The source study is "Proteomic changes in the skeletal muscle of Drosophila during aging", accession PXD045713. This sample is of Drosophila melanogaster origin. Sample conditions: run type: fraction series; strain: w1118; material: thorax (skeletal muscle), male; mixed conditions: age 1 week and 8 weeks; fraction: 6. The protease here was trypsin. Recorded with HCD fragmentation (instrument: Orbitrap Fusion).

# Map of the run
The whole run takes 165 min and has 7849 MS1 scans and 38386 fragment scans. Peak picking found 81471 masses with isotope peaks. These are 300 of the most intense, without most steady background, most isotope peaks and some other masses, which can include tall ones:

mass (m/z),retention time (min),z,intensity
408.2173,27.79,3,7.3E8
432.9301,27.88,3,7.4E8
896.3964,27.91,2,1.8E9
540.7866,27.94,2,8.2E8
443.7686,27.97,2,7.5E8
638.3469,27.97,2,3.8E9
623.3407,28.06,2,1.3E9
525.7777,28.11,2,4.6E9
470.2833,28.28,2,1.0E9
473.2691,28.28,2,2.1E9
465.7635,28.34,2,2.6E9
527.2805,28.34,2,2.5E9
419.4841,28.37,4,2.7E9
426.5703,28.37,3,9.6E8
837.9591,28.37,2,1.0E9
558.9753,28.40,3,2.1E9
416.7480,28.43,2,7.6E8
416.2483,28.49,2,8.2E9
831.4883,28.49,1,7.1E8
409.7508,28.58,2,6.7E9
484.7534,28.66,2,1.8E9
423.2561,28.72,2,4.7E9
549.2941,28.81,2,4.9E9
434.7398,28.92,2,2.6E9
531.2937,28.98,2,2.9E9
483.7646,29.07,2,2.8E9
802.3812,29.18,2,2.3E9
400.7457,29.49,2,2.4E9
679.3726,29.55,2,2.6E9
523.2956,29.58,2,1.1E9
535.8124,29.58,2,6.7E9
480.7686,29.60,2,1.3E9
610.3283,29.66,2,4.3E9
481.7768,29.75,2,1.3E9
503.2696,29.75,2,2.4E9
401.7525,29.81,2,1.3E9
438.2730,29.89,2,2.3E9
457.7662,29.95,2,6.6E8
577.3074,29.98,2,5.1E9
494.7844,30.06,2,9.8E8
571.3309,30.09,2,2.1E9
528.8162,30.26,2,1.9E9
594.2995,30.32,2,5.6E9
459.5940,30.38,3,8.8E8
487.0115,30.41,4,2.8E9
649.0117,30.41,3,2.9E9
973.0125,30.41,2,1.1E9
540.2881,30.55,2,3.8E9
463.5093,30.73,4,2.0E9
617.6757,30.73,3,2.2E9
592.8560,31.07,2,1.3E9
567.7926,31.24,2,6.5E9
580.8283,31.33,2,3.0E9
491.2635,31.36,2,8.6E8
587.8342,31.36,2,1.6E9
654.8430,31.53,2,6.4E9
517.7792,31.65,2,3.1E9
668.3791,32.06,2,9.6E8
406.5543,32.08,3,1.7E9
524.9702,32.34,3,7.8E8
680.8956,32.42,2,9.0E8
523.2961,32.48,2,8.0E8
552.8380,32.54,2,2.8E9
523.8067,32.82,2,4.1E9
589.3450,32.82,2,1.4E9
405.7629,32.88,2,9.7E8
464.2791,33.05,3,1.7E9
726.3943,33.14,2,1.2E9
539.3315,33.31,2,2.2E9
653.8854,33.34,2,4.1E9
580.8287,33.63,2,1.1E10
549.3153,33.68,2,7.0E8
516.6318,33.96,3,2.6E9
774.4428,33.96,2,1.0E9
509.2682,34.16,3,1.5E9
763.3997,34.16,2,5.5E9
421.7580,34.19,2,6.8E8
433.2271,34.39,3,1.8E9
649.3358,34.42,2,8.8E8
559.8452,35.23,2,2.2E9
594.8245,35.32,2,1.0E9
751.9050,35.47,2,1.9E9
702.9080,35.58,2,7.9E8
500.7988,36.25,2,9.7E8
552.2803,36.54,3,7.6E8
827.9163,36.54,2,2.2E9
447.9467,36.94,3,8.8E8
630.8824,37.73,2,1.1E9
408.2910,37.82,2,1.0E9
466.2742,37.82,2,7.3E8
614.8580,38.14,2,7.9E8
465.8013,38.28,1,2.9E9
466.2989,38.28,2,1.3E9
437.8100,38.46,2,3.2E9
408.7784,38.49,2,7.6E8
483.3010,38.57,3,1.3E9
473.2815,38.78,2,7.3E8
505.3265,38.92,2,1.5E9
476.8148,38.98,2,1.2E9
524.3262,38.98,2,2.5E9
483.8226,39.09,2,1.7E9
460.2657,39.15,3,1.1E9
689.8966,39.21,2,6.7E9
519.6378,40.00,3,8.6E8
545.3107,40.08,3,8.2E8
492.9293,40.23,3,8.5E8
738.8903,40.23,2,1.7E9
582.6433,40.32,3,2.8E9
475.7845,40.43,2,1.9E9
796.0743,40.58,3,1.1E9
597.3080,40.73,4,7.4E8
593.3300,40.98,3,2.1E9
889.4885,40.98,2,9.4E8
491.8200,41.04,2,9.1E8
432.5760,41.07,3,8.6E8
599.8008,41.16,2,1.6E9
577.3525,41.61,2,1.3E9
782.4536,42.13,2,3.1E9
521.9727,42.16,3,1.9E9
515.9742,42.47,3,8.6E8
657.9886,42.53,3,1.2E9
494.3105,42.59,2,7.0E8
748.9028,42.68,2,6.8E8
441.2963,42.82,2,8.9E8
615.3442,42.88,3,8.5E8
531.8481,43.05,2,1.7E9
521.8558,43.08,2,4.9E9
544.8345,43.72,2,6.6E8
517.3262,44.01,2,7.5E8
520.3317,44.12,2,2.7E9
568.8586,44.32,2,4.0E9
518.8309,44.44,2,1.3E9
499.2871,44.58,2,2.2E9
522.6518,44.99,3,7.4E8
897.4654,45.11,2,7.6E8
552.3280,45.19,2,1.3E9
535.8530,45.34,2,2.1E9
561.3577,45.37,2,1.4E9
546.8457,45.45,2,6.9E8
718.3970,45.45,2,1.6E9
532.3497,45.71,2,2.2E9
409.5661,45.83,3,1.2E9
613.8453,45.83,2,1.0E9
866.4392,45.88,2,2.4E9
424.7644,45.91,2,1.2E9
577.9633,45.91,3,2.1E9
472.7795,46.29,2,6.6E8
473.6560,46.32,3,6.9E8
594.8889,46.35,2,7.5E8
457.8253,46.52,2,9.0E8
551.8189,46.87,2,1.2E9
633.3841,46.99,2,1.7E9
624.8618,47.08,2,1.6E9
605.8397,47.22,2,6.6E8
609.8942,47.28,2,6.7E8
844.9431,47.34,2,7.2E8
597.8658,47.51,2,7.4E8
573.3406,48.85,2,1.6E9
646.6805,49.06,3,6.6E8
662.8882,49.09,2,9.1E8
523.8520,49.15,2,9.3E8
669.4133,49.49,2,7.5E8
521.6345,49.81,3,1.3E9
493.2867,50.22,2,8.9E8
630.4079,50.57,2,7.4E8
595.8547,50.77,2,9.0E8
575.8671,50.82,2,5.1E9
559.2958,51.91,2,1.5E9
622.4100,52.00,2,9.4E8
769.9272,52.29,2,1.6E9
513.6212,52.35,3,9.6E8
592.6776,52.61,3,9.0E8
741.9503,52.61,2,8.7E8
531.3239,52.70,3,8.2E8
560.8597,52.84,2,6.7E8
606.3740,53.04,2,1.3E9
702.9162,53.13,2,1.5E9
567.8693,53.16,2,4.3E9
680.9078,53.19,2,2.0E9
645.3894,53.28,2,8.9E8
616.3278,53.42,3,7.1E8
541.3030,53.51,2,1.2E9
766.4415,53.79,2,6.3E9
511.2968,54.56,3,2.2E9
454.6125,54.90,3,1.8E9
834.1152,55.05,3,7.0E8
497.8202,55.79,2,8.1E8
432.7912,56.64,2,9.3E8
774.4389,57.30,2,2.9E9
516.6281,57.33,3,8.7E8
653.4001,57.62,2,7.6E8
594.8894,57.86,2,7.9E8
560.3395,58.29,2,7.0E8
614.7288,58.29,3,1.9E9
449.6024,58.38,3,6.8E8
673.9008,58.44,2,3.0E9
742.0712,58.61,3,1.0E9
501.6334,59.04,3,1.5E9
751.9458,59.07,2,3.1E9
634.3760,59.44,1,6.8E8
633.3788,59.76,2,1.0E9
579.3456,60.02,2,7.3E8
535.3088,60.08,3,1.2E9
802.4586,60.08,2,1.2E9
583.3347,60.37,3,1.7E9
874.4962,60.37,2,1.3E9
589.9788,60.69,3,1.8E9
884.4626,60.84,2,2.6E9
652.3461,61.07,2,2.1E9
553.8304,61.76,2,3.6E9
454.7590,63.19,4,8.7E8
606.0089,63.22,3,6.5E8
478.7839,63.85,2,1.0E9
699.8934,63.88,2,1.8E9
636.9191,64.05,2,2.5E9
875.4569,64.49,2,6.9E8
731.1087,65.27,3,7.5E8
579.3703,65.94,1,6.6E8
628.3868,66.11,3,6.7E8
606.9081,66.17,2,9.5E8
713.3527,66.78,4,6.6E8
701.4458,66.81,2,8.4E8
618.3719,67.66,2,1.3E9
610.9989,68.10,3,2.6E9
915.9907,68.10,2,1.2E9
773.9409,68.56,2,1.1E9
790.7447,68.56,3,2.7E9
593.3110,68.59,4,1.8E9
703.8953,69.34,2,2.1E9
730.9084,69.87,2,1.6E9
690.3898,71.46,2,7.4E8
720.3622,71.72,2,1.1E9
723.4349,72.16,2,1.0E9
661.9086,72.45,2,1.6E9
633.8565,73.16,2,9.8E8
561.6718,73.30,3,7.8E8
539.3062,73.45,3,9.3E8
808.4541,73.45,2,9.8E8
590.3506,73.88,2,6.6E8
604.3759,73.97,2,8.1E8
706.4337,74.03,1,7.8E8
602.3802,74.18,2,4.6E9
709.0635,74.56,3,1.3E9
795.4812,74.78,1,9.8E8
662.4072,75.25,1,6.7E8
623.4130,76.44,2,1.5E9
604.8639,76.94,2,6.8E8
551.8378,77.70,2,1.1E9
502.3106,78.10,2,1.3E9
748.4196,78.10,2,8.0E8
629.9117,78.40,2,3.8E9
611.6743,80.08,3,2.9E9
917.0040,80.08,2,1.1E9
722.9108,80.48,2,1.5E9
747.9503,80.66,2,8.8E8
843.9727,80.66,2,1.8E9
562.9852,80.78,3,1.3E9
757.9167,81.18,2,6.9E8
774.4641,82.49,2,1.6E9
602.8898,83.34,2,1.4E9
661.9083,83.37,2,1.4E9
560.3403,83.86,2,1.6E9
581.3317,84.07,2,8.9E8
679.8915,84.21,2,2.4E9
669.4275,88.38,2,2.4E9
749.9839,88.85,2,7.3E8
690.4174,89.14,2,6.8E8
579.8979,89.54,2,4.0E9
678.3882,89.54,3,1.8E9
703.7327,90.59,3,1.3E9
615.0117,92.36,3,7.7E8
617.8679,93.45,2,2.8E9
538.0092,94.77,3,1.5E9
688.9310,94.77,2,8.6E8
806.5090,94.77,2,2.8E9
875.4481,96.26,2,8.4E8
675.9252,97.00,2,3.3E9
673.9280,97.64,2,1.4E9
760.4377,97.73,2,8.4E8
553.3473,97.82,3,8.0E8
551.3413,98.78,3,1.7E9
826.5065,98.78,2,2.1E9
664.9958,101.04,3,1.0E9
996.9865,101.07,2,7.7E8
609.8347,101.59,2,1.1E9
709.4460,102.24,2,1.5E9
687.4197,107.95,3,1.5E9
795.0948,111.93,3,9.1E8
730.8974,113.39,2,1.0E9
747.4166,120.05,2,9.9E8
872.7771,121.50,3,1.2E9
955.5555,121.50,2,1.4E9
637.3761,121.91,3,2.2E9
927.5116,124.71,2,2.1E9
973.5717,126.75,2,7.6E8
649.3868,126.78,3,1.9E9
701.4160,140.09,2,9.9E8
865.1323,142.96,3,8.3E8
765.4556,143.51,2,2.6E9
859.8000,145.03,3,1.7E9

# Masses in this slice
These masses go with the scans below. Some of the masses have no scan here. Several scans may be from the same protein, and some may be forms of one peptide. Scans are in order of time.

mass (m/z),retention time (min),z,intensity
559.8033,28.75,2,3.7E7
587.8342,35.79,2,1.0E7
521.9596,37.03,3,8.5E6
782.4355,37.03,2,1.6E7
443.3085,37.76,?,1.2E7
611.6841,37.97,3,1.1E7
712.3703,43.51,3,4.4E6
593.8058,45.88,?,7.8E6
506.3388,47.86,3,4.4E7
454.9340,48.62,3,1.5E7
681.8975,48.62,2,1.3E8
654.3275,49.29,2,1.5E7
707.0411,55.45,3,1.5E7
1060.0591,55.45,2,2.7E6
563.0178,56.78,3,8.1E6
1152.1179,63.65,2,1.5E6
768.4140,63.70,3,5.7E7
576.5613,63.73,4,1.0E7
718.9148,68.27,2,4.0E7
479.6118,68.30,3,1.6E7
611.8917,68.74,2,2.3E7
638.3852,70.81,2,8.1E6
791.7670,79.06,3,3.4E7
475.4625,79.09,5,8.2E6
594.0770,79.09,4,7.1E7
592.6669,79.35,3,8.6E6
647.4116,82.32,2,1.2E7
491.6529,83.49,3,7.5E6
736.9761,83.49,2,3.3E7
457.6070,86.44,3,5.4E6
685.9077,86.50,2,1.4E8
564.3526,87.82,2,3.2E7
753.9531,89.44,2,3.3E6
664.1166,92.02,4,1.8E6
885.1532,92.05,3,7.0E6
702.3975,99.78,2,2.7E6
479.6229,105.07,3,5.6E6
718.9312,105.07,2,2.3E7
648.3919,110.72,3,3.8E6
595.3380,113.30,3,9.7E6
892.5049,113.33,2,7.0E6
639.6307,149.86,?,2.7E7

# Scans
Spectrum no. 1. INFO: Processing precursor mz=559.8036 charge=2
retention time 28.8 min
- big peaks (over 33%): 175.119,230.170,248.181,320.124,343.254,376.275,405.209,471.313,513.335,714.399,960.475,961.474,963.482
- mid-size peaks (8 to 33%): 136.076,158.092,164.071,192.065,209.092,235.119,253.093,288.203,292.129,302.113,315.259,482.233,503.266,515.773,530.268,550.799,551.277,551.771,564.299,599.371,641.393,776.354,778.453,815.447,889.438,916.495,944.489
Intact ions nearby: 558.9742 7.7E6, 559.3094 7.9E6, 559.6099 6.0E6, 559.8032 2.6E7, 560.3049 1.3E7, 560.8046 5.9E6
Interpreted peaks:
175.119,y1+ +R
405.209,y3+ +TE
776.354,y6+ +QQD
343.254,b1+ +[TMT6plex]-L
471.313,b2+ +Q
599.371,b3+ +Q
714.399,b4+ +D
815.447,b5+ +T
944.489,b6+ +E
158.092,y1-NH3+
315.259,a1+
916.495,a6+
550.799,parent-H2O++
230.170,intact tag
Possible peptides: {"[TMT6plex]-LQQDTER": "99%"}

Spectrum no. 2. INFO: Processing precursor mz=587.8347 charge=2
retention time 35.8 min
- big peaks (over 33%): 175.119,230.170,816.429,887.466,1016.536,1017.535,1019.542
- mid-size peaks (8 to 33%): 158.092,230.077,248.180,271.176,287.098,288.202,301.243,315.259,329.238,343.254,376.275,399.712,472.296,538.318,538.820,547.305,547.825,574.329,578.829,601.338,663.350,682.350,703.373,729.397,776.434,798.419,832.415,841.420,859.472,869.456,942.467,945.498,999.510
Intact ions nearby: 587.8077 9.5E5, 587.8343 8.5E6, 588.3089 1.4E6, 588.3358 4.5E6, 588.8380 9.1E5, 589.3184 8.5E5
Interpreted peaks:
175.119,y1+ +R
288.202,y2+ +L
574.329,y5+ +QSA
703.373,y6+ +E
832.415,y7+ +E
343.254,b1+ +[TMT6plex]-L
472.296,b2+ +E
601.338,b3+ +E
729.397,b4+ +Q
816.429,b5+ +S
887.466,b6+ +A
158.092,y1-NH3+
271.176,y2-NH3+
798.419,b5-H2O+
869.456,b6-H2O+
315.259,a1+
859.472,a6+
578.829,parent-H2O++
230.170,intact tag
Possible peptides: {"[TMT6plex]-LEEQSALR": "99%"}

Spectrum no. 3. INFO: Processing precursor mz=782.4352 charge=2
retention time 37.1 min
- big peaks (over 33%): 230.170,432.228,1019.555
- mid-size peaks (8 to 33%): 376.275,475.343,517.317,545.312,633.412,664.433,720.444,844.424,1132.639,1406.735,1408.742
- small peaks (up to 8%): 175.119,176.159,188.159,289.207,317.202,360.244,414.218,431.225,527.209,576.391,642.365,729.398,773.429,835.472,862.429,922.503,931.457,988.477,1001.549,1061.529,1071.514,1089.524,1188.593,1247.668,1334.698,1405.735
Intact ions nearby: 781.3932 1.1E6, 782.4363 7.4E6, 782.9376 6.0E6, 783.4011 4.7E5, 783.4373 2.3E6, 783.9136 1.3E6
Interpreted peaks:
376.275,y1+ +K[TMT6plex]
475.343,y2+ +V
576.391,y3+ +T
633.412,y4+ +G
720.444,y5+ +S
835.472,y6+ +D
922.503,y7+ +S
1019.555,y8+ +P
1132.639,y9+ +L
1247.668,y10+ +D
317.202,b1+ +[TMT6plex]-S
432.228,b2+ +D
545.312,b3+ +L
642.365,b4+ +P
729.398,b5+ +S
844.424,b6+ +D
931.457,b7+ +S
988.477,b8+ +G
1089.524,b9+ +T
1188.593,b10+ +V
1001.549,y8-H2O+
414.218,b2-H2O+
1071.514,b9-H2O+
289.207,a1+
517.317,a3+
1061.529,a9+
773.429,parent-H2O++
230.170,intact tag
Possible peptides: {"[TMT6plex]-SDLPSDSGTVK[TMT6plex]": "99%"}

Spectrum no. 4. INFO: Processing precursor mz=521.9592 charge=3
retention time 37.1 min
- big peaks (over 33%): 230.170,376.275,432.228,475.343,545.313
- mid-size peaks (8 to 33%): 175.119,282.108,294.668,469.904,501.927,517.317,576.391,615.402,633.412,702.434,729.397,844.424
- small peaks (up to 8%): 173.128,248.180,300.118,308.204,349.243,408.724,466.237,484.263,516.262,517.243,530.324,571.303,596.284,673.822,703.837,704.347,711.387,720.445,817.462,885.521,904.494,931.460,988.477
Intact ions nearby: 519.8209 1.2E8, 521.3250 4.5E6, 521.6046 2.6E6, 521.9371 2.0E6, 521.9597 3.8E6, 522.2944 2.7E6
The same neutral mass as scan 3, at another charge and at about the same time. The peaks in common include scan 3's b6+, b7+, b8+, y1+, y2+, y3+, y4+ and y5+.
Interpreted peaks:
376.275,y1+ +K[TMT6plex]
475.343,y2+ +V
576.391,y3+ +T
633.412,y4+ +G
720.445,y5+ +S
432.228,b2+ +[TMT6plex]-SD
545.313,b3+ +L
729.397,b5+ +PS
844.424,b6+ +D
931.460,b7+ +S
988.477,b8+ +G
615.402,y4-H2O+
308.204,y4-H2O++
702.434,y5-H2O+
817.462,y6-H2O+
904.494,y7-H2O+
711.387,b5-H2O+
517.317,a3+
282.108,internal-PSD-H2O
300.118,internal-PSD
230.170,intact tag
Possible peptides: {"[TMT6plex]-SDLPSDSGTVK[TMT6plex]": "99%"}

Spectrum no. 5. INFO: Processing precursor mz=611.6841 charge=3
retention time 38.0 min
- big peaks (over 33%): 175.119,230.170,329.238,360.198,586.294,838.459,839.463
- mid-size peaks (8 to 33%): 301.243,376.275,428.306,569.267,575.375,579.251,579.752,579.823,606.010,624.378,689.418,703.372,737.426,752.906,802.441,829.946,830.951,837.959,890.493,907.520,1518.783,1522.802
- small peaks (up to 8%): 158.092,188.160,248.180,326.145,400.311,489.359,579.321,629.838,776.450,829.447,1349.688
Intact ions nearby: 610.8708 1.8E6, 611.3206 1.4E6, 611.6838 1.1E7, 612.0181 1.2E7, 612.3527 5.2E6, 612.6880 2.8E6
Interpreted peaks:
175.119,y1+ +R
360.198,y3+ +GQ
586.294,y5+ +PE
629.838,y9++
703.372,y10++ +F
752.906,y11++ +V
329.238,b1+ +[TMT6plex]-V
428.306,b2+ +V
575.375,b3+ +F
689.418,b4+ +N
776.450,b5+ +S
890.493,b6+ +N
624.378,b7++ +K[TMT6plex]
737.426,b9++ +PE
158.092,y1-NH3+
569.267,y5-NH3+
301.243,a1+
400.311,a2+
606.010,parent-NH3+++
230.170,intact tag
Possible peptides: {"[TMT6plex]-VVFNSNK[TMT6plex]PEGQR": "99%"}

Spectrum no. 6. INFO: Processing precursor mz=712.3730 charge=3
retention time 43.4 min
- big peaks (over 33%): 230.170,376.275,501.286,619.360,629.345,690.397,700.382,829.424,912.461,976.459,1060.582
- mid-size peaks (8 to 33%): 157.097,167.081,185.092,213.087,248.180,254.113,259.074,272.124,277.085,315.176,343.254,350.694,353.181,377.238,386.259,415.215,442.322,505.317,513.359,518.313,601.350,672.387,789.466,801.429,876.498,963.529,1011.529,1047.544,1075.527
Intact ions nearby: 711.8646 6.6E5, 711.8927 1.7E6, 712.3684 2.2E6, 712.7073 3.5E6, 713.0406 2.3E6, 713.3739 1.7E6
Interpreted peaks:
376.275,y1+ +K[TMT6plex]
505.317,y2+ +E
619.360,y3+ +N
690.397,y4+ +A
789.466,y5+ +V
876.498,y6+ +S
963.529,y7+ +S
1060.582,y8+ +P
386.259,b2+ +[TMT6plex]-GV
501.286,b3+ +D
629.345,b4+ +Q
700.382,b5+ +A
829.424,b6+ +E
976.459,b7+ +M[Oxidation]
1075.527,b8+ +V
601.350,y3-H2O+
672.387,y4-H2O+
912.461,b7-CH4SO+
1011.529,b8-CH4SO+
801.429,a6+
157.097,internal-PS-CO
167.081,internal-PS-H2O
185.092,internal-PS
254.113,internal-PSS-H2O
259.074,internal-EM[Oxidation]-H2O
272.124,internal-PSS
277.085,internal-EM[Oxidation]
230.170,intact tag
Possible peptides: {"[TMT6plex]-GVDQAEM[Oxidation]VPSSVANEK[TMT6plex]": "99%"}

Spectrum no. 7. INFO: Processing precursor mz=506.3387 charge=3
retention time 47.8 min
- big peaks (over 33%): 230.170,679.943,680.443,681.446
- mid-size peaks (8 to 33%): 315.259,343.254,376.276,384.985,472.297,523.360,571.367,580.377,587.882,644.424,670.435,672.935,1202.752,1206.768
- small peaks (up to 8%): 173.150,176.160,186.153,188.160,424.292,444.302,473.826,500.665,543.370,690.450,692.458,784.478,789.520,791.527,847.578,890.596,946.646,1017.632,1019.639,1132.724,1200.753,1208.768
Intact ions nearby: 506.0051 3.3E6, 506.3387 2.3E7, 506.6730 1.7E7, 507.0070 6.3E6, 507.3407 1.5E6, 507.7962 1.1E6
Interpreted peaks:
376.276,y1+ +K[TMT6plex]
847.578,y3+ +NK[TMT6plex]
424.292,y3++
946.646,y4+ +V
473.826,y4++
523.360,y5++ +V
587.882,y6++ +E
343.254,b1+ +[TMT6plex]-L
472.297,b2+ +E
571.367,b3+ +V
670.435,b4+ +V
784.478,b5+ +N
315.259,a1+
444.302,a2+
543.370,a3+
500.665,parent-NH3+++
230.170,intact tag
Possible peptides: {"[TMT6plex]-LEVVNK[TMT6plex]K[TMT6plex]": "99%"}

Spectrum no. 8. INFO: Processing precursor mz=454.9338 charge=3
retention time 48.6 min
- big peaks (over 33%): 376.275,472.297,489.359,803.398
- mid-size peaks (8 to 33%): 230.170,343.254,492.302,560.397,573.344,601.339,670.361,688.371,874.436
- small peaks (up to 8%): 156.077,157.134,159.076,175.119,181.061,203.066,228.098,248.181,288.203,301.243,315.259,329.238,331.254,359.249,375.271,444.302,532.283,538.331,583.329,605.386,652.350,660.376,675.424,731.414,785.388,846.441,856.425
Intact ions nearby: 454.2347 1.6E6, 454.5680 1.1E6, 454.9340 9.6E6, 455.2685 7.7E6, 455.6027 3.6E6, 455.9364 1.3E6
Interpreted peaks:
376.275,y1+ +K[TMT6plex]
489.359,y2+ +L
560.397,y3+ +A
675.424,y4+ +D
343.254,b1+ +[TMT6plex]-L
472.297,b2+ +E
601.339,b3+ +E
688.371,b4+ +S
803.398,b5+ +D
874.436,b6+ +A
359.249,y1-NH3+
583.329,b3-H2O+
670.361,b4-H2O+
785.388,b5-H2O+
856.425,b6-H2O+
315.259,a1+
444.302,a2+
573.344,a3+
660.376,a4+
846.441,a6+
203.066,internal-SD
230.170,intact tag
Possible peptides: {"[TMT6plex]-LEESDALK[TMT6plex]": "98%"}

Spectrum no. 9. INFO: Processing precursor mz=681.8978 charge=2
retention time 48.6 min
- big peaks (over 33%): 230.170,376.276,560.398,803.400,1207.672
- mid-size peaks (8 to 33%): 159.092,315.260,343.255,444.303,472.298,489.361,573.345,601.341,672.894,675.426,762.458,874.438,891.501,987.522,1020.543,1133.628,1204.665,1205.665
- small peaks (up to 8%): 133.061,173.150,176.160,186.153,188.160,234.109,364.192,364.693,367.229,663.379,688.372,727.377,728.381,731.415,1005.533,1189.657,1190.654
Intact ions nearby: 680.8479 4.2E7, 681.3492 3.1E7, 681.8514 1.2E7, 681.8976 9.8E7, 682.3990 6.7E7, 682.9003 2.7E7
The same neutral mass as scan 8, at another charge and at about the same time. The peaks in common include that scan's b3+, b4+, b5+, b6+, y1+, y2+, y3+ and y4+.
Interpreted peaks:
376.276,y1+ +K[TMT6plex]
489.361,y2+ +L
560.398,y3+ +A
675.426,y4+ +D
762.458,y5+ +S
891.501,y6+ +E
1020.543,y7+ +E
343.255,b1+ +[TMT6plex]-L
472.298,b2+ +E
601.341,b3+ +E
688.372,b4+ +S
803.400,b5+ +D
874.438,b6+ +A
987.522,b7+ +L
315.260,a1+
444.303,a2+
573.345,a3+
672.894,parent-H2O++
230.170,intact tag
Possible peptides: {"[TMT6plex]-LEESDALK[TMT6plex]": "99%"}

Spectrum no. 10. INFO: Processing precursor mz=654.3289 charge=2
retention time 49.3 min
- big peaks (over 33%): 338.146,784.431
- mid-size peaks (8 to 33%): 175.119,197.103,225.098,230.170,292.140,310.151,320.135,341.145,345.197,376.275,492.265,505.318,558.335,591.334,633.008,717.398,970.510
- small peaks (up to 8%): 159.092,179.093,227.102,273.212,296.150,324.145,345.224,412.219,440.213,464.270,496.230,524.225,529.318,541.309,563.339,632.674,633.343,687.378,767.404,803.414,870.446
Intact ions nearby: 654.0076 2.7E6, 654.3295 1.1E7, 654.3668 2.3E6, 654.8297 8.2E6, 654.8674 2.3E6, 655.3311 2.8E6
Interpreted peaks:
175.119,y1+ +R
345.224,y3+ +GI
558.335,y5+ +NV
687.378,y6+ +E
784.431,y7+ +P
970.510,y8+ +W
338.146,b3+ +[Acetyl]-ASH
524.225,b4+ +W
541.309,y5-NH3+
767.404,y7-NH3+
320.135,b3-H2O+
310.151,a3+
496.230,a4+
197.103,internal-SH-CO
225.098,internal-SH
227.102,internal-PE
296.150,internal-HW-CO
324.145,internal-HW
341.145,internal-PEN
440.213,internal-PENV
159.092,Imm-W
Possible peptides: {"[Acetyl]-ASHWPENVGIR": "99%"}

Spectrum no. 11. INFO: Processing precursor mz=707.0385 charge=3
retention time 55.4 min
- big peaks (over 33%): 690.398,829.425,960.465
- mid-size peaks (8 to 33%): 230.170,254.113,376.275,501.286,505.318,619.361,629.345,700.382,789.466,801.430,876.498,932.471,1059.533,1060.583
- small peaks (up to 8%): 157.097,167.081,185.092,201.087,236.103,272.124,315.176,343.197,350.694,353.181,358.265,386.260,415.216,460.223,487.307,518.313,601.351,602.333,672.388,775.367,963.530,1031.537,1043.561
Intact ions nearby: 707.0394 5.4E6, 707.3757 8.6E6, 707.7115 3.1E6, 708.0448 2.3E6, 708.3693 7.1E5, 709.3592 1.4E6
Relative to scan 6, the neutral mass is about 16.00 Da lighter. The peaks in common include that scan's y1+, y2+, y3+, y4+, y5+, y6+, y7+ and y8+. Shifted by that mass: scan 6's b7+ to 960.465, b8+ to 1059.533.
Interpreted peaks:
376.275,y1+ +K[TMT6plex]
505.318,y2+ +E
619.361,y3+ +N
690.398,y4+ +A
789.466,y5+ +V
876.498,y6+ +S
963.530,y7+ +S
1060.583,y8+ +P
386.260,b2+ +[TMT6plex]-GV
501.286,b3+ +D
629.345,b4+ +Q
700.382,b5+ +A
829.425,b6+ +E
960.465,b7+ +M
1059.533,b8+ +V
487.307,y2-H2O+
601.351,y3-H2O+
602.333,y3-NH3+
672.388,y4-H2O+
1043.561,y8-NH3+
358.265,a2+
801.430,a6+
932.471,a7+
1031.537,a8+
157.097,internal-PS-CO
167.081,internal-PS-H2O
185.092,internal-PS
201.087,internal-AE
254.113,internal-PSS-H2O
272.124,internal-PSS
230.170,intact tag
Possible peptides: {"[TMT6plex]-GVDQAEMVPSSVANEK[TMT6plex]": "99%"}

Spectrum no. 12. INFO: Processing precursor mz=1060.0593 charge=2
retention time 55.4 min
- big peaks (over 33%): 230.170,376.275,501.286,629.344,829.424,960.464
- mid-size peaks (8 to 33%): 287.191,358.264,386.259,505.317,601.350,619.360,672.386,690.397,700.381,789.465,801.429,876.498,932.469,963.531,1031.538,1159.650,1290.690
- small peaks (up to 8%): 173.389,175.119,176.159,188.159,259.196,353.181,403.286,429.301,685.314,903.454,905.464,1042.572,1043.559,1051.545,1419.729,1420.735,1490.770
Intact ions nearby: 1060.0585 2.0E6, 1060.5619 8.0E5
The same neutral mass as scan 11, in a different charge state and at about the same time. Shared peaks include that scan's b7+, y1+, y2+, y3+, y4+, y5+, y6+ and y7+.
Interpreted peaks:
376.275,y1+ +K[TMT6plex]
505.317,y2+ +E
619.360,y3+ +N
690.397,y4+ +A
789.465,y5+ +V
876.498,y6+ +S
963.531,y7+ +S
1159.650,y9+ +VP
1290.690,y10+ +M
1419.729,y11+ +E
1490.770,y12+ +A
287.191,b1+ +[TMT6plex]-G
386.259,b2+ +V
501.286,b3+ +D
629.344,b4+ +Q
700.381,b5+ +A
829.424,b6+ +E
960.464,b7+ +M
601.350,y3-H2O+
672.386,y4-H2O+
1042.572,y8-H2O+
1043.559,y8-NH3+
259.196,a1+
358.264,a2+
801.429,a6+
932.469,a7+
1051.545,parent-NH3++
230.170,intact tag
1420.735,y11+ iso1
Possible peptides: {"[TMT6plex]-GVDQAEMVPSSVANEK[TMT6plex]": "99%"}

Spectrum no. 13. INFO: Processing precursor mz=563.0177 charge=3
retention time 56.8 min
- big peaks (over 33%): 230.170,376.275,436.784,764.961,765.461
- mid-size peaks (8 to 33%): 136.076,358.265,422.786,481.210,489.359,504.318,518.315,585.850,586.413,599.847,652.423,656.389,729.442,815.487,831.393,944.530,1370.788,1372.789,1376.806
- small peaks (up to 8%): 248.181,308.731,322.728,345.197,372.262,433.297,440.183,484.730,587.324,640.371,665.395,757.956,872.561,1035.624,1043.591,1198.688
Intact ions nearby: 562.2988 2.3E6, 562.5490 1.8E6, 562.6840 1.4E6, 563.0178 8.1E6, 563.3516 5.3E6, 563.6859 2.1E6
Interpreted peaks:
376.275,y1+ +K[TMT6plex]
489.359,y2+ +L
652.423,y3+ +Y
815.487,y4+ +Y
944.530,y5+ +E
1043.591,y6+ +V
322.728,b2++ +[TMT6plex]-GK[TMT6plex]
372.262,b3++ +V
872.561,b4+ +E
436.784,b4++
1035.624,b5+ +Y
518.315,b5++
1198.688,b6+ +Y
599.847,b6++
656.389,b7++ +L
358.265,y1-H2O+
136.076,Imm-Y
230.170,intact tag
Possible peptides: {"[TMT6plex]-GK[TMT6plex]VEYYLK[TMT6plex]": "80%", "[TMT6plex]-GK[TMT6plex]VEYYIK[TMT6plex]": "20%"}
I/L variants: identical fragment masses.

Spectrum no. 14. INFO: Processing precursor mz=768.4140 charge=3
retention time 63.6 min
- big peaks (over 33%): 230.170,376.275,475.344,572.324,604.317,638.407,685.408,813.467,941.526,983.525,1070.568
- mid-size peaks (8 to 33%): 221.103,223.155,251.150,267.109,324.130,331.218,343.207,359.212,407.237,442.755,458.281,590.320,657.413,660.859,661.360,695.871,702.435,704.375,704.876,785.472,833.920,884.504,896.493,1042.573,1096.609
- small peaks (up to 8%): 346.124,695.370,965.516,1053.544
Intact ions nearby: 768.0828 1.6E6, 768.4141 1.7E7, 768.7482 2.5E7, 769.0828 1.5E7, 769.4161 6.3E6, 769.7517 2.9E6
Interpreted peaks:
376.275,y1+ +K[TMT6plex]
475.344,y2+ +V
638.407,y3+ +Y
896.493,y5+ +EE
983.525,y6+ +S
1096.609,y7+ +L
359.212,b1+ +[TMT6plex]-E
458.281,b2+ +V
572.324,b3+ +N
685.408,b4+ +L
813.467,b5+ +Q
884.504,b6+ +A
941.526,b7+ +G
1070.568,b8+ +E
604.317,b9++ +H
660.859,b10++ +L
704.375,b11++ +S
965.516,y6-H2O+
1053.544,b8-NH3+
695.370,b11-H2O++
331.218,a1+
657.413,a4+
785.472,a5+
1042.573,a8+
223.155,internal-HL-CO
251.150,internal-HL
267.109,internal-EH
324.130,internal-GEH
346.124,internal-SEE
230.170,intact tag
661.360,b10++ iso1
695.871,b11-H2O++ iso1
704.876,b11++ iso1
Possible peptides: {"[TMT6plex]-EVNLQAGEHLSEEYVK[TMT6plex]": "99%"}

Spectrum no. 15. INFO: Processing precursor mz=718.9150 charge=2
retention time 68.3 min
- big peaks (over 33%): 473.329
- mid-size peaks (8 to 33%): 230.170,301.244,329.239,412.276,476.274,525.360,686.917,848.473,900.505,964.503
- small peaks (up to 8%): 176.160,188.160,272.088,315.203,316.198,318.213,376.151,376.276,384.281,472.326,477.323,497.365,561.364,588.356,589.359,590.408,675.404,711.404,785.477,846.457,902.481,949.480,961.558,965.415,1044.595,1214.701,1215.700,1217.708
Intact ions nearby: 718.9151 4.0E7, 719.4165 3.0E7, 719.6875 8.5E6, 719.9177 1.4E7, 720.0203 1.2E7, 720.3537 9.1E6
Interpreted peaks:
376.276,y1+ +K[TMT6plex]
473.329,y2+ +P
588.356,y3+ +D
848.473,y5+ +PY
961.558,y6+ +L
329.239,b1+ +[TMT6plex]-V
476.274,b2+ +M[Oxidation]
589.359,b3+ +L
964.503,b6+ +PYD
1044.595,y7-CH4SO+
412.276,b2-CH4SO+
525.360,b3-CH4SO+
785.477,b5-CH4SO+
900.505,b6-CH4SO+
301.244,a1+
561.364,a3+
686.917,parent-CH4SO++
376.151,internal-PYD
230.170,intact tag
Possible peptides: {"[TMT6plex]-VM[Oxidation]LPYDPK[TMT6plex]": "99%"}

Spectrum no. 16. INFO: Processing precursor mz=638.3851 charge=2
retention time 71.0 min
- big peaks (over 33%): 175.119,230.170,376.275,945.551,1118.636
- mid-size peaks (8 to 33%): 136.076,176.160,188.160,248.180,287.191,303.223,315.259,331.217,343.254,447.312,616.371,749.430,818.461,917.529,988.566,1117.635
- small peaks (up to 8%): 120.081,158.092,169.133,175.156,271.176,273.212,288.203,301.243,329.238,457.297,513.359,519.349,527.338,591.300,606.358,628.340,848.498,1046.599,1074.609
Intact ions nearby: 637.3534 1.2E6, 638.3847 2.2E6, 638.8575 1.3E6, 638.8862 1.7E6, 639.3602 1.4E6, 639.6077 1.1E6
Interpreted peaks:
175.119,y1+ +R
288.203,y2+ +L
749.430,y7+
848.498,y8+ +V
945.551,y9+ +P
331.217,b1+ +[TMT6plex]-T
527.338,b3+ +PV
818.461,b6+ +FSG
917.529,b7+ +V
988.566,b8+ +A
158.092,y1-NH3+
271.176,y2-NH3+
303.223,a1+
120.081,Imm-F
230.170,intact tag
Possible peptides: {"[TMT6plex]-TPVFSGVALR": "99%"}

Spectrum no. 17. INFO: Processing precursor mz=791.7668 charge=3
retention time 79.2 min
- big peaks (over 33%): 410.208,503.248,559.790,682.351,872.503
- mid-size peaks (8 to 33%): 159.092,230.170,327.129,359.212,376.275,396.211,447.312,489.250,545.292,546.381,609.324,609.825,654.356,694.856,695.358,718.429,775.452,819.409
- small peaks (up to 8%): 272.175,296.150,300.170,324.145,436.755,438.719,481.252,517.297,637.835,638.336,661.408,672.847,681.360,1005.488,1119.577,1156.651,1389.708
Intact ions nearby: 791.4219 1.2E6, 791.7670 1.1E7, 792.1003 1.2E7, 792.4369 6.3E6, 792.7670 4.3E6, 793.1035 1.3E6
Interpreted peaks:
376.275,y1+ +K[TMT6plex]
447.312,y2+ +A
546.381,y3+ +V
661.408,y4+ +D
718.429,y5+ +G
775.452,y6+ +G
872.503,y7+ +P
436.755,y7++
1156.651,y10+ +GNI
359.212,b1+ +[TMT6plex]-E
545.292,b2+ +W
682.351,b3+ +H
819.409,b4+ +H
410.208,b4++
1005.488,b5+ +W
503.248,b5++
559.790,b6++ +L
609.324,b7++ +V
637.835,b8++ +G
694.856,b9++ +N
517.297,a2+
654.356,a3+
272.175,internal-WL-CO
296.150,internal-WH-CO
300.170,internal-WL
324.145,internal-WH
327.129,internal-PGGD
159.092,Imm-W
230.170,intact tag
609.825,b7++ iso1
638.336,b8++ iso1
695.358,b9++ iso1
Possible peptides: {"[TMT6plex]-EWHHWLVGNIPGGDVAK[TMT6plex]": "99%"}

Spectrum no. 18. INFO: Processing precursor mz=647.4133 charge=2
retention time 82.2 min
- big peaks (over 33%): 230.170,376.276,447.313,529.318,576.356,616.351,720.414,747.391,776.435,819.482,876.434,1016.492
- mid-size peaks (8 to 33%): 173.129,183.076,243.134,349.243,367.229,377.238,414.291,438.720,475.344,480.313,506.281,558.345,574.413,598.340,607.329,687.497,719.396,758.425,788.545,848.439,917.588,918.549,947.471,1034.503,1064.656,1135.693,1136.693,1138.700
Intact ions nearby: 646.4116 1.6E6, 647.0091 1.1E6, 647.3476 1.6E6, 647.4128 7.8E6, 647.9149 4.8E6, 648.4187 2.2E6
Interpreted peaks:
376.276,y1+ +K[TMT6plex]
475.344,y2+ +V
574.413,y3+ +V
687.497,y4+ +L
788.545,y5+ +T
917.588,y6+ +E
377.238,b1+ +[TMT6plex]-F
506.281,b2+ +E
607.329,b3+ +T
720.414,b4+ +L
819.482,b5+ +V
918.549,b6+ +V
349.243,a1+
230.170,intact tag
Possible peptides: {"[TMT6plex]-FETLVVK[TMT6plex]": "99%"}

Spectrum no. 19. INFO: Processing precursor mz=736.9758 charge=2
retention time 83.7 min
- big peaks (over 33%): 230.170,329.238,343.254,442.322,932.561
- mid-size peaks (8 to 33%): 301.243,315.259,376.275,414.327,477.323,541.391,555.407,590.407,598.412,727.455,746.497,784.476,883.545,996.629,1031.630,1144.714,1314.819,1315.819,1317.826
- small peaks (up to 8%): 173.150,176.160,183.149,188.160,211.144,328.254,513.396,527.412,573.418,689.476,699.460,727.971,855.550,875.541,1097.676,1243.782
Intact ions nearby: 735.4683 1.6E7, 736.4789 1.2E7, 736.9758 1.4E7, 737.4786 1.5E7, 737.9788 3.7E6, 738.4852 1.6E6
Interpreted peaks:
376.275,y1+ +K[TMT6plex]
477.323,y2+ +T
590.407,y3+ +L
689.476,y4+ +V
746.497,y5+ +G
875.541,y6+ +E
932.561,y7+ +G
1031.630,y8+ +V
1144.714,y9+ +L
329.238,b1+ +[TMT6plex]-V
442.322,b2+ +L
541.391,b3+ +V
598.412,b4+ +G
727.455,b5+ +E
784.476,b6+ +G
883.545,b7+ +V
996.629,b8+ +L
1097.676,b9+ +T
301.243,a1+
414.327,a2+
513.396,a3+
699.460,a5+
855.550,a7+
727.971,parent-H2O++
230.170,intact tag
Possible peptides: {"[TMT6plex]-VLVGEGVLTK[TMT6plex]": "99%"}

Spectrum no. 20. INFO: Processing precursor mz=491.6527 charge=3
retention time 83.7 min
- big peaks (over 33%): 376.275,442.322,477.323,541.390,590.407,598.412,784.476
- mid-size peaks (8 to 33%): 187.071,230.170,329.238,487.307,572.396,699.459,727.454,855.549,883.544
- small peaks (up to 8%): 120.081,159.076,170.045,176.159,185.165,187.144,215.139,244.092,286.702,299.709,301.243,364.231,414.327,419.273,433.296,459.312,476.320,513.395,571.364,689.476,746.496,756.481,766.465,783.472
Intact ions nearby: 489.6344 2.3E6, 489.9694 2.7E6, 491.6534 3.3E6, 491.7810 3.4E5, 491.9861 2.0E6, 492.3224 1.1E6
Same neutral mass as scan 19, in a different charge state and at about the same time. Shared peaks include scan 19's b5+, b6+, b7+, y1+, y2+, y3+, y4+ and y5+.
Interpreted peaks:
376.275,y1+ +K[TMT6plex]
477.323,y2+ +T
590.407,y3+ +L
689.476,y4+ +V
746.496,y5+ +G
329.238,b1+ +[TMT6plex]-V
442.322,b2+ +L
541.390,b3+ +V
598.412,b4+ +G
727.454,b5+ +E
784.476,b6+ +G
883.544,b7+ +V
459.312,y2-H2O+
572.396,y3-H2O+
286.702,y3-H2O++
766.465,b6-H2O+
301.243,a1+
414.327,a2+
513.395,a3+
699.459,a5+
756.481,a6+
855.549,a7+
159.076,internal-GE-CO
187.071,internal-GE
187.144,internal-LT-CO
215.139,internal-LT
244.092,internal-GEG
230.170,intact tag
Possible peptides: {"[TMT6plex]-VLVGEGVLTK[TMT6plex]": "99%"}

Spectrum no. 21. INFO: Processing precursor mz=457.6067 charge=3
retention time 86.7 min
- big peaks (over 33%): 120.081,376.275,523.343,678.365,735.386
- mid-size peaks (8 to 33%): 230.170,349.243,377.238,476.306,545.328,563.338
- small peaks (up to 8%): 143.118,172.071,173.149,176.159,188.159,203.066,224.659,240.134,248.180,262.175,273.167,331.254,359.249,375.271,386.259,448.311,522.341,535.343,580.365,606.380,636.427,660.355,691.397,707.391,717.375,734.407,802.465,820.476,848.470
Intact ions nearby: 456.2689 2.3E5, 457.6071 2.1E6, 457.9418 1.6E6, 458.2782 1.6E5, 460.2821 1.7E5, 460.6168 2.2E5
Interpreted peaks:
376.275,y1+ +K[TMT6plex]
523.343,y2+ +F
262.175,y2++
636.427,y3+ +I
377.238,b1+ +[TMT6plex]-F
476.306,b2+ +V
563.338,b3+ +S
678.365,b4+ +D
735.386,b5+ +G
848.470,b6+ +I
359.249,y1-NH3+
545.328,b3-H2O+
660.355,b4-H2O+
717.375,b5-H2O+
349.243,a1+
448.311,a2+
535.343,a3+
707.391,a5+
820.476,a6+
203.066,internal-SD
120.081,Imm-F
230.170,intact tag
Possible peptides: {"[TMT6plex]-FVSDGIFK[TMT6plex]": "99%"}

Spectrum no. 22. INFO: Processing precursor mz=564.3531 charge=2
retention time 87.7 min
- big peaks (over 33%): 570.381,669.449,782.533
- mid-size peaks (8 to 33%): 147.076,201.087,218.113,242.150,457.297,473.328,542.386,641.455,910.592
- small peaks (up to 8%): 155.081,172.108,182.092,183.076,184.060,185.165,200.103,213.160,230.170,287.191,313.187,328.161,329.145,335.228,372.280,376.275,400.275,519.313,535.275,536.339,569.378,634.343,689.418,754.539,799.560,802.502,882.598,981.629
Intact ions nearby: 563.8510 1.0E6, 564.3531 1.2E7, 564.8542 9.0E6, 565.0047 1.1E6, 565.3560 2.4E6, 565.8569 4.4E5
Interpreted peaks:
147.076,y1+ +Q
218.113,y2+ +A
287.191,b1+ +[TMT6plex]-G
400.275,b2+ +L
457.297,b3+ +G
570.381,b4+ +I
669.449,b5+ +V
782.533,b6+ +L
910.592,b7+ +Q
981.629,b8+ +A
200.103,y2-H2O+
201.087,y2-NH3+
328.161,y3-H2O+
329.145,y3-NH3+
372.280,a2+
542.386,a4+
641.455,a5+
754.539,a6+
882.598,a7+
185.165,internal-IV-CO
213.160,internal-IV
242.150,internal-LQ
313.187,internal-LQA
230.170,intact tag
Possible peptides: {"[TMT6plex]-GLGIVLQAQ": "99%"}

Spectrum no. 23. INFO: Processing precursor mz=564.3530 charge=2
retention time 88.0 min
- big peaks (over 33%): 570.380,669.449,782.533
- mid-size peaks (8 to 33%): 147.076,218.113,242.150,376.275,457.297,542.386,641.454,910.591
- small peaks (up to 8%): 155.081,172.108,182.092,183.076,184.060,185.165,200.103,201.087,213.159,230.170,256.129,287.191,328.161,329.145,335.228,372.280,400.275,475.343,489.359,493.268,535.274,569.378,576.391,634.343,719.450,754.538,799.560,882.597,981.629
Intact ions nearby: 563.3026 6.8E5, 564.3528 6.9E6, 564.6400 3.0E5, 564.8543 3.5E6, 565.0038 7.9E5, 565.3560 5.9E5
The same precursor as scan 22 and at about the same time. Recurring here: scan 22's b3+, b4+, b5+, b6+, b7+, b8+, y1+ and y2+.
Interpreted peaks:
147.076,y1+ +Q
218.113,y2+ +A
287.191,b1+ +[TMT6plex]-G
400.275,b2+ +L
457.297,b3+ +G
570.380,b4+ +I
669.449,b5+ +V
782.533,b6+ +L
910.591,b7+ +Q
981.629,b8+ +A
200.103,y2-H2O+
201.087,y2-NH3+
328.161,y3-H2O+
329.145,y3-NH3+
372.280,a2+
542.386,a4+
641.454,a5+
754.538,a6+
882.597,a7+
185.165,internal-IV-CO
213.159,internal-IV
242.150,internal-LQ
230.170,intact tag
Possible peptides: {"[TMT6plex]-GLGIVLQAQ": "99%"}

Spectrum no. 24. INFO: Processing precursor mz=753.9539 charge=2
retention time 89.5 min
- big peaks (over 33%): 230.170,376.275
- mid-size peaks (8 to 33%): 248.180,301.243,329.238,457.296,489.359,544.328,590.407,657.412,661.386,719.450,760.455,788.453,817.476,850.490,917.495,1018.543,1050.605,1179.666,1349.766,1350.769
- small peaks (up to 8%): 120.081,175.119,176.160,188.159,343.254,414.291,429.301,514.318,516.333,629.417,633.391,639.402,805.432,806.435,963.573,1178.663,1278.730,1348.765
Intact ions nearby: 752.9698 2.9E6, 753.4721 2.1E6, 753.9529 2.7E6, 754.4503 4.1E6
Interpreted peaks:
376.275,y1+ +K[TMT6plex]
489.359,y2+ +I
590.407,y3+ +T
719.450,y4+ +E
850.490,y5+ +M
963.573,y6+ +L
1050.605,y7+ +S
1178.663,y8+ +Q
329.238,b1+ +[TMT6plex]-V
457.296,b2+ +Q
544.328,b3+ +S
657.412,b4+ +L
788.453,b5+ +M
917.495,b6+ +E
1018.543,b7+ +T
639.402,b4-H2O+
301.243,a1+
429.301,a2+
516.333,a3+
629.417,a4+
760.455,a5+
230.170,intact tag
1179.666,y8+ iso1
Possible peptides: {"[TMT6plex]-VQSLMETIK[TMT6plex]": "99%"}

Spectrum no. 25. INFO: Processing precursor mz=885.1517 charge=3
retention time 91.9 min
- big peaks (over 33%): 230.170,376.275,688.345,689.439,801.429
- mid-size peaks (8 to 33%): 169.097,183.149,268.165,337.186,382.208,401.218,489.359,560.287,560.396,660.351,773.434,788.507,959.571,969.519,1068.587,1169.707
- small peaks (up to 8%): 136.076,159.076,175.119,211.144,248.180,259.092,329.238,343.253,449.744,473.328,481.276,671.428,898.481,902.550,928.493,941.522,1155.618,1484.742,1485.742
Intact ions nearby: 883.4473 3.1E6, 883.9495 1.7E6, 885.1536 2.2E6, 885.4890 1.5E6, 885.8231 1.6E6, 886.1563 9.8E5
Interpreted peaks:
376.275,y1+ +K[TMT6plex]
489.359,y2+ +I
560.396,y3+ +A
689.439,y4+ +E
788.507,y5+ +V
902.550,y6+ +N
959.571,y7+ +G
1169.707,y9+ +PL
560.287,b3+ +[TMT6plex]-SNE
688.345,b4+ +Q
801.429,b5+ +L
898.481,b6+ +P
969.519,b7+ +A
1068.587,b8+ +V
1155.618,b9+ +S
1484.742,b12+ +AEE
671.428,y4-H2O+
660.351,a4+
773.434,a5+
941.522,a7+
159.076,internal-SA
169.097,internal-PA
183.149,internal-LP-CO
211.144,internal-LP
259.092,internal-EE
268.165,internal-PAV
382.208,internal-PLGN
481.276,internal-PLGNV
230.170,intact tag
1485.742,b12+ iso1
Possible peptides: {"[TMT6plex]-SNEQLPAVSAEEPLGNVEAIK[TMT6plex]": "99%"}

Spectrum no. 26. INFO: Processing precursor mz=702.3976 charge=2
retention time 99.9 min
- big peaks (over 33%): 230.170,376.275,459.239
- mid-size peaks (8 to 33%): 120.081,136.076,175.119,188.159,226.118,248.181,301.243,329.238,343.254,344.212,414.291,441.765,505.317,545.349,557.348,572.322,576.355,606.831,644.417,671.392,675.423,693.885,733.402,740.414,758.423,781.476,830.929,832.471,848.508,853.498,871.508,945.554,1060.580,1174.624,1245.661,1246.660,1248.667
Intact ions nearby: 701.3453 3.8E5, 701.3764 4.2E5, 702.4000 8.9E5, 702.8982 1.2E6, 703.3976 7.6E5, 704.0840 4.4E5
Interpreted peaks:
175.119,y1+ +R
733.402,y6+
832.471,y7+ +V
945.554,y8+ +I
1060.580,y9+ +D
344.212,b1+ +[TMT6plex]-N
459.239,b2+ +D
572.322,b3+ +I
671.392,b4+ +V
758.423,b5+ +S
871.508,b6+ +L
740.414,b5-H2O+
853.498,b6-H2O+
693.885,parent-NH3++
230.170,intact tag
Possible peptides: {"[TMT6plex]-NDIVSLLNMR": "99%"}

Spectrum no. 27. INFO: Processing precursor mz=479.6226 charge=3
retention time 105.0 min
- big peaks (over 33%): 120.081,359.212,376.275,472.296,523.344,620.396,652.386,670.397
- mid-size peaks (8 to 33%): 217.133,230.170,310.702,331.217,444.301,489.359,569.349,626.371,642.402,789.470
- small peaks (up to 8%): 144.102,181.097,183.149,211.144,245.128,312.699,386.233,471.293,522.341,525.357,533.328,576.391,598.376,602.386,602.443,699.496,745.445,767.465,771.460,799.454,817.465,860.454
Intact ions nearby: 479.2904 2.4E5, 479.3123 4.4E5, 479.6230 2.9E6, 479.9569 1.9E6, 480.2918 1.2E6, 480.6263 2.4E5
Interpreted peaks:
376.275,y1+ +K[TMT6plex]
523.344,y2+ +F
620.396,y3+ +P
310.702,y3++
767.465,y4+ +F
359.212,b1+ +[TMT6plex]-E
472.296,b2+ +I
569.349,b3+ +P
670.397,b4+ +T
817.465,b5+ +F
602.386,y3-H2O+
652.386,b4-H2O+
799.454,b5-H2O+
331.217,a1+
444.301,a2+
642.402,a4+
789.470,a5+
183.149,internal-IP-CO
211.144,internal-IP
217.133,internal-FP-CO
245.128,internal-FP
120.081,Imm-F
230.170,intact tag
Possible peptides: {"[TMT6plex]-EIPTFPFK[TMT6plex]": "99%"}

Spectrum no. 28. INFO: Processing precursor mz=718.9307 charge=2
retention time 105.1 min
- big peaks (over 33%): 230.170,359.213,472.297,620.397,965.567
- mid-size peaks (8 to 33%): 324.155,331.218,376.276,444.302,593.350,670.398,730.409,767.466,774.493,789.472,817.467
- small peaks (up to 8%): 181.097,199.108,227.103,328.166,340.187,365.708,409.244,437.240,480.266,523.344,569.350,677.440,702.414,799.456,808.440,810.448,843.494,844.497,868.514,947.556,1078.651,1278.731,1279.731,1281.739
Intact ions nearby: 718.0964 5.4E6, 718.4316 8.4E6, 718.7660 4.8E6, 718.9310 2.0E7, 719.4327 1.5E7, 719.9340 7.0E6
The same neutral mass as scan 27, at another charge and at about the same time. Shared peaks include that scan's b2+, b3+, b4+, b5+, y1+, y2+, y3+ and y4+.
Interpreted peaks:
376.276,y1+ +K[TMT6plex]
523.344,y2+ +F
620.397,y3+ +P
767.466,y4+ +F
868.514,y5+ +T
965.567,y6+ +P
1078.651,y7+ +I
359.213,b1+ +[TMT6plex]-E
472.297,b2+ +I
569.350,b3+ +P
670.398,b4+ +T
817.467,b5+ +F
947.556,y6-H2O+
799.456,b5-H2O+
331.218,a1+
444.302,a2+
789.472,a5+
181.097,internal-PT-H2O
199.108,internal-PT
230.170,intact tag
Possible peptides: {"[TMT6plex]-EIPTFPFK[TMT6plex]": "99%"}
Apparently also in the isolation window: [TMT6plex]-SYLHLPPEIVPSTLK[TMT6plex] (3+), giving b2+ 480.266, b3+ 593.350, y4+ 677.440, b4+ 730.409, y5+ 774.493, b5+ 843.494, b9+ 1279.731

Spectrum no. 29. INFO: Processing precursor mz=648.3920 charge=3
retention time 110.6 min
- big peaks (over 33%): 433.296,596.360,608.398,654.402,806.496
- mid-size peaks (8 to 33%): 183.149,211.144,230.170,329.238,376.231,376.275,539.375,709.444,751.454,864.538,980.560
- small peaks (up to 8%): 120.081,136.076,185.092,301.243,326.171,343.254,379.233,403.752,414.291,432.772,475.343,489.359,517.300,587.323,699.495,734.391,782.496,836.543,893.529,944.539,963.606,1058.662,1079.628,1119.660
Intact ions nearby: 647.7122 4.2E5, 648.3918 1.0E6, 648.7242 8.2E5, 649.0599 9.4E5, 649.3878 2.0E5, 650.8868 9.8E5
Interpreted peaks:
376.275,y1+ +K[TMT6plex]
433.296,y2+ +G
596.360,y3+ +Y
709.444,y4+ +I
806.496,y5+ +P
403.752,y5++
893.529,y6+ +S
980.560,y7+ +S
1079.628,y8+ +V
329.238,b1+ +[TMT6plex]-V
539.375,b3+ +PL
654.402,b4+ +D
751.454,b5+ +P
864.538,b6+ +I
963.606,b7+ +V
1119.660,b9-H2O+
301.243,a1+
836.543,a6+
183.149,internal-PL-CO
185.092,internal-SP
211.144,internal-PL
326.171,internal-PLD
136.076,Imm-Y
230.170,intact tag
Possible peptides: {"[TMT6plex]-VPLDPIVSSPIYGK[TMT6plex]": "99%"}

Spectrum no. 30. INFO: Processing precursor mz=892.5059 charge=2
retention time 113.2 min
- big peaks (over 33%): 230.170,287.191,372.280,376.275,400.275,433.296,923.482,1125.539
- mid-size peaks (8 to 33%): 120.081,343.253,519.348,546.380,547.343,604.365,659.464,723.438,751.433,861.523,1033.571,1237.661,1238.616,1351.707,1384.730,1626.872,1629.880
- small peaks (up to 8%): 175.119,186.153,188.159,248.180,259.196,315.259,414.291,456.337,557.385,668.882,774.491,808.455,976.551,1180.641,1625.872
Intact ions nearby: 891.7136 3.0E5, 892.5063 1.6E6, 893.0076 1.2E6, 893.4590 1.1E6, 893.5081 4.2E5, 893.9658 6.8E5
Interpreted peaks:
376.275,y1+ +K[TMT6plex]
433.296,y2+ +G
546.380,y3+ +I
659.464,y4+ +I
774.491,y5+ +D
861.523,y6+ +S
976.551,y7+ +D
1033.571,y8+ +G
1180.641,y9+ +F
1237.661,y10+ +G
1384.730,y11+ +F
287.191,b1+ +[TMT6plex]-G
400.275,b2+ +I
547.343,b3+ +F
604.365,b4+ +G
751.433,b5+ +F
808.455,b6+ +G
923.482,b7+ +D
1125.539,b9+ +SD
1238.616,b10+ +I
1351.707,b11+ +I
259.196,a1+
372.280,a2+
519.348,a3+
723.438,a5+
120.081,Imm-F
230.170,intact tag
Possible peptides: {"[TMT6plex]-GIFGFGDSDIIGK[TMT6plex]": "99%"}

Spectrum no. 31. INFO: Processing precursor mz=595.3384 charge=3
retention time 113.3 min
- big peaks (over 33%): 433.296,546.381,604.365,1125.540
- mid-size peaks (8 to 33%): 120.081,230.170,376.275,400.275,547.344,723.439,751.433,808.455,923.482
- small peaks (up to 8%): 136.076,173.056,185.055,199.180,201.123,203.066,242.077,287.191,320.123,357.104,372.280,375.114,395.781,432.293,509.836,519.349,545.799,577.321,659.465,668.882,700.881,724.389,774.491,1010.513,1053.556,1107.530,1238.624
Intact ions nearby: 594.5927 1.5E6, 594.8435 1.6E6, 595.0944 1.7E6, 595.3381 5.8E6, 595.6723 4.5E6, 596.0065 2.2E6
Same neutral mass as scan 30, at another charge and at about the same time. Shared peaks include that scan's b7+, b9+, b10+, y1+, y2+, y3+, y4+ and y5+.
Interpreted peaks:
376.275,y1+ +K[TMT6plex]
433.296,y2+ +G
546.381,y3+ +I
659.465,y4+ +I
774.491,y5+ +D
287.191,b1+ +[TMT6plex]-G
400.275,b2+ +I
547.344,b3+ +F
604.365,b4+ +G
751.433,b5+ +F
808.455,b6+ +G
923.482,b7+ +D
1010.513,b8+ +S
1125.540,b9+ +D
1238.624,b10+ +I
1107.530,b9-H2O+
372.280,a2+
519.349,a3+
723.439,a5+
173.056,internal-GD
185.055,internal-DS-H2O
203.066,internal-DS
320.123,internal-FGD
375.114,internal-GDSD
120.081,Imm-F
230.170,intact tag
Possible peptides: {"[TMT6plex]-GIFGFGDSDIIGK[TMT6plex]": "99%"}

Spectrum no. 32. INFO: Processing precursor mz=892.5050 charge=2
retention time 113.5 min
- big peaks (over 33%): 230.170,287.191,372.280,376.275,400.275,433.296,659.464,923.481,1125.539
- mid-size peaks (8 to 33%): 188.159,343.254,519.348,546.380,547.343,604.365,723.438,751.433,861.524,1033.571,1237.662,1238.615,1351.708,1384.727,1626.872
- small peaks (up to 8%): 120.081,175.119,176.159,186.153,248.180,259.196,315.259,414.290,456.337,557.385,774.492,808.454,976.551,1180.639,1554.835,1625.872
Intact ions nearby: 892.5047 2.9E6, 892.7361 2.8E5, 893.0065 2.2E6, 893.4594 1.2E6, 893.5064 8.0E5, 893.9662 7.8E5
Same precursor as scan 30 and at about the same time. Shared peaks include that scan's y4+, y5+, y6+, y7+, y8+, y9+, y10+ and y11+.
Interpreted peaks:
376.275,y1+ +K[TMT6plex]
433.296,y2+ +G
546.380,y3+ +I
659.464,y4+ +I
774.492,y5+ +D
861.524,y6+ +S
976.551,y7+ +D
1033.571,y8+ +G
1180.639,y9+ +F
1237.662,y10+ +G
1384.727,y11+ +F
287.191,b1+ +[TMT6plex]-G
400.275,b2+ +I
547.343,b3+ +F
604.365,b4+ +G
751.433,b5+ +F
808.454,b6+ +G
923.481,b7+ +D
1125.539,b9+ +SD
1238.615,b10+ +I
1351.708,b11+ +I
259.196,a1+
372.280,a2+
519.348,a3+
723.438,a5+
120.081,Imm-F
230.170,intact tag
Possible peptides: {"[TMT6plex]-GIFGFGDSDIIGK[TMT6plex]": "99%"}

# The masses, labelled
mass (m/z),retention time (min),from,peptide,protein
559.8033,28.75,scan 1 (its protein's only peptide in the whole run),[TMT6plex]-LQQDTER,Purple acid phosphatase (Q9VZ58) (rests on one peptide)
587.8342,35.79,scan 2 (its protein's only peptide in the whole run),[TMT6plex]-LEEQSALR,Had2 (rests on one peptide)
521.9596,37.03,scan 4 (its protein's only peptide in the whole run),[TMT6plex]-SDLPSDSGTVK[TMT6plex],wrd (rests on one peptide)
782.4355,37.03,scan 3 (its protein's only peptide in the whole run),[TMT6plex]-SDLPSDSGTVK[TMT6plex],wrd (rests on one peptide)
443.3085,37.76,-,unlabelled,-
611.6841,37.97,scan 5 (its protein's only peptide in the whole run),[TMT6plex]-VVFNSNK[TMT6plex]PEGQR,NT5E-2 (rests on one peptide)
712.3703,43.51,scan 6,[TMT6plex]-GVDQAEM[Oxidation]VPSSVANEK[TMT6plex],Su(var)205
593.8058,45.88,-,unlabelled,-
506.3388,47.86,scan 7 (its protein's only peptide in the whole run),[TMT6plex]-LEVVNK[TMT6plex]K[TMT6plex],Afg3l2 (rests on one peptide)
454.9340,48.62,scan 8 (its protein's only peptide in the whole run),[TMT6plex]-LEESDALK[TMT6plex],Mitochondrial import inner membrane translocase subunit TIM44 (H5V8E8) (rests on one peptide)
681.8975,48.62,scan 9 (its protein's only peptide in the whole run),[TMT6plex]-LEESDALK[TMT6plex],Mitochondrial import inner membrane translocase subunit TIM44 (H5V8E8) (rests on one peptide)
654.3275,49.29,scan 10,[Acetyl]-ASHWPENVGIR,Hmgs
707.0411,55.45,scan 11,[TMT6plex]-GVDQAEMVPSSVANEK[TMT6plex],Su(var)205
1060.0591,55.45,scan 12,[TMT6plex]-GVDQAEMVPSSVANEK[TMT6plex],Su(var)205
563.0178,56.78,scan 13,[TMT6plex]-GK[TMT6plex]VEYYLK[TMT6plex] (I or L uncertain),Su(var)205
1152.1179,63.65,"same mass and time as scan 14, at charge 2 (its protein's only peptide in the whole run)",[TMT6plex]-EVNLQAGEHLSEEYVK[TMT6plex],GstE1 (rests on one peptide)
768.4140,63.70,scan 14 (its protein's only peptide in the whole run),[TMT6plex]-EVNLQAGEHLSEEYVK[TMT6plex],GstE1 (rests on one peptide)
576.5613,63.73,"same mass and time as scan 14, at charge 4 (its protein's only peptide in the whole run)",[TMT6plex]-EVNLQAGEHLSEEYVK[TMT6plex],GstE1 (rests on one peptide)
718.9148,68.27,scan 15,[TMT6plex]-VM[Oxidation]LPYDPK[TMT6plex],RpS3
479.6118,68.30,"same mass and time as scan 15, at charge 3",[TMT6plex]-VM[Oxidation]LPYDPK[TMT6plex],RpS3
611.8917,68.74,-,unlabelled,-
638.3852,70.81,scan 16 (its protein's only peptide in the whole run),[TMT6plex]-TPVFSGVALR,IP04230p (Q4V4P1) (rests on one peptide)
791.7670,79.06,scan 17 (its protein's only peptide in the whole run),[TMT6plex]-EWHHWLVGNIPGGDVAK[TMT6plex],GH25425p (Q9VK60) (rests on one peptide)
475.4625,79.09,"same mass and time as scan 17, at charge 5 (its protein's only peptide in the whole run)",[TMT6plex]-EWHHWLVGNIPGGDVAK[TMT6plex],GH25425p (Q9VK60) (rests on one peptide)
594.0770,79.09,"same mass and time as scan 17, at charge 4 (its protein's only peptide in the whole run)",[TMT6plex]-EWHHWLVGNIPGGDVAK[TMT6plex],GH25425p (Q9VK60) (rests on one peptide)
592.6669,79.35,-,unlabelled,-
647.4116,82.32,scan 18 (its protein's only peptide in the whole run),[TMT6plex]-FETLVVK[TMT6plex],ple (rests on one peptide)
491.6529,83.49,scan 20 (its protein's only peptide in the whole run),[TMT6plex]-VLVGEGVLTK[TMT6plex],rush (rests on one peptide)
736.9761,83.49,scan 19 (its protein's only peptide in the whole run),[TMT6plex]-VLVGEGVLTK[TMT6plex],rush (rests on one peptide)
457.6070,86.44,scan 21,[TMT6plex]-FVSDGIFK[TMT6plex],RpS3
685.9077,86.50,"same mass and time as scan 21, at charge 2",[TMT6plex]-FVSDGIFK[TMT6plex],RpS3
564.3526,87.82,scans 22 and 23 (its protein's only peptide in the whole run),[TMT6plex]-GLGIVLQAQ,Phenoloxidase-activating factor 2 (A1Z7H7) (rests on one peptide)
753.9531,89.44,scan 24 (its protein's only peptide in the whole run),[TMT6plex]-VQSLMETIK[TMT6plex],Srx (rests on one peptide)
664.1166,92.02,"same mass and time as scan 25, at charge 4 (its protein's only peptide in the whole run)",[TMT6plex]-SNEQLPAVSAEEPLGNVEAIK[TMT6plex],syd (rests on one peptide)
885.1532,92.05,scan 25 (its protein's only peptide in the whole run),[TMT6plex]-SNEQLPAVSAEEPLGNVEAIK[TMT6plex],syd (rests on one peptide)
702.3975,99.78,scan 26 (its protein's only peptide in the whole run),[TMT6plex]-NDIVSLLNMR,Iru (rests on one peptide)
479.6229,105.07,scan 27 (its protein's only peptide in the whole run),[TMT6plex]-EIPTFPFK[TMT6plex],Fitm2 (rests on one peptide)
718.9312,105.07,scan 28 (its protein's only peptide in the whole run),[TMT6plex]-EIPTFPFK[TMT6plex],Fitm2 (rests on one peptide)
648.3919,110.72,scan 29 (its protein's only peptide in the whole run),[TMT6plex]-VPLDPIVSSPIYGK[TMT6plex],Dif (rests on one peptide)
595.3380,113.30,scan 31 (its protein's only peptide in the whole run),[TMT6plex]-GIFGFGDSDIIGK[TMT6plex],TrpRS (rests on one peptide)
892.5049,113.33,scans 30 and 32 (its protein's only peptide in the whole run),[TMT6plex]-GIFGFGDSDIIGK[TMT6plex],TrpRS (rests on one peptide)
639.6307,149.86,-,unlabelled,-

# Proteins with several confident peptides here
- Scans 6, 11, 12 and 13: 2 peptides of Heterochromatin protein 1 (Su(var)205, P05205). These scans cover residues 37-44 and 170-185 of its 206 residues.
- Scans 15 and 21: 2 peptides of Small ribosomal subunit protein uS3 (RpS3, Q06559). These scans cover residues 13-20 and 190-197 of its 246 residues.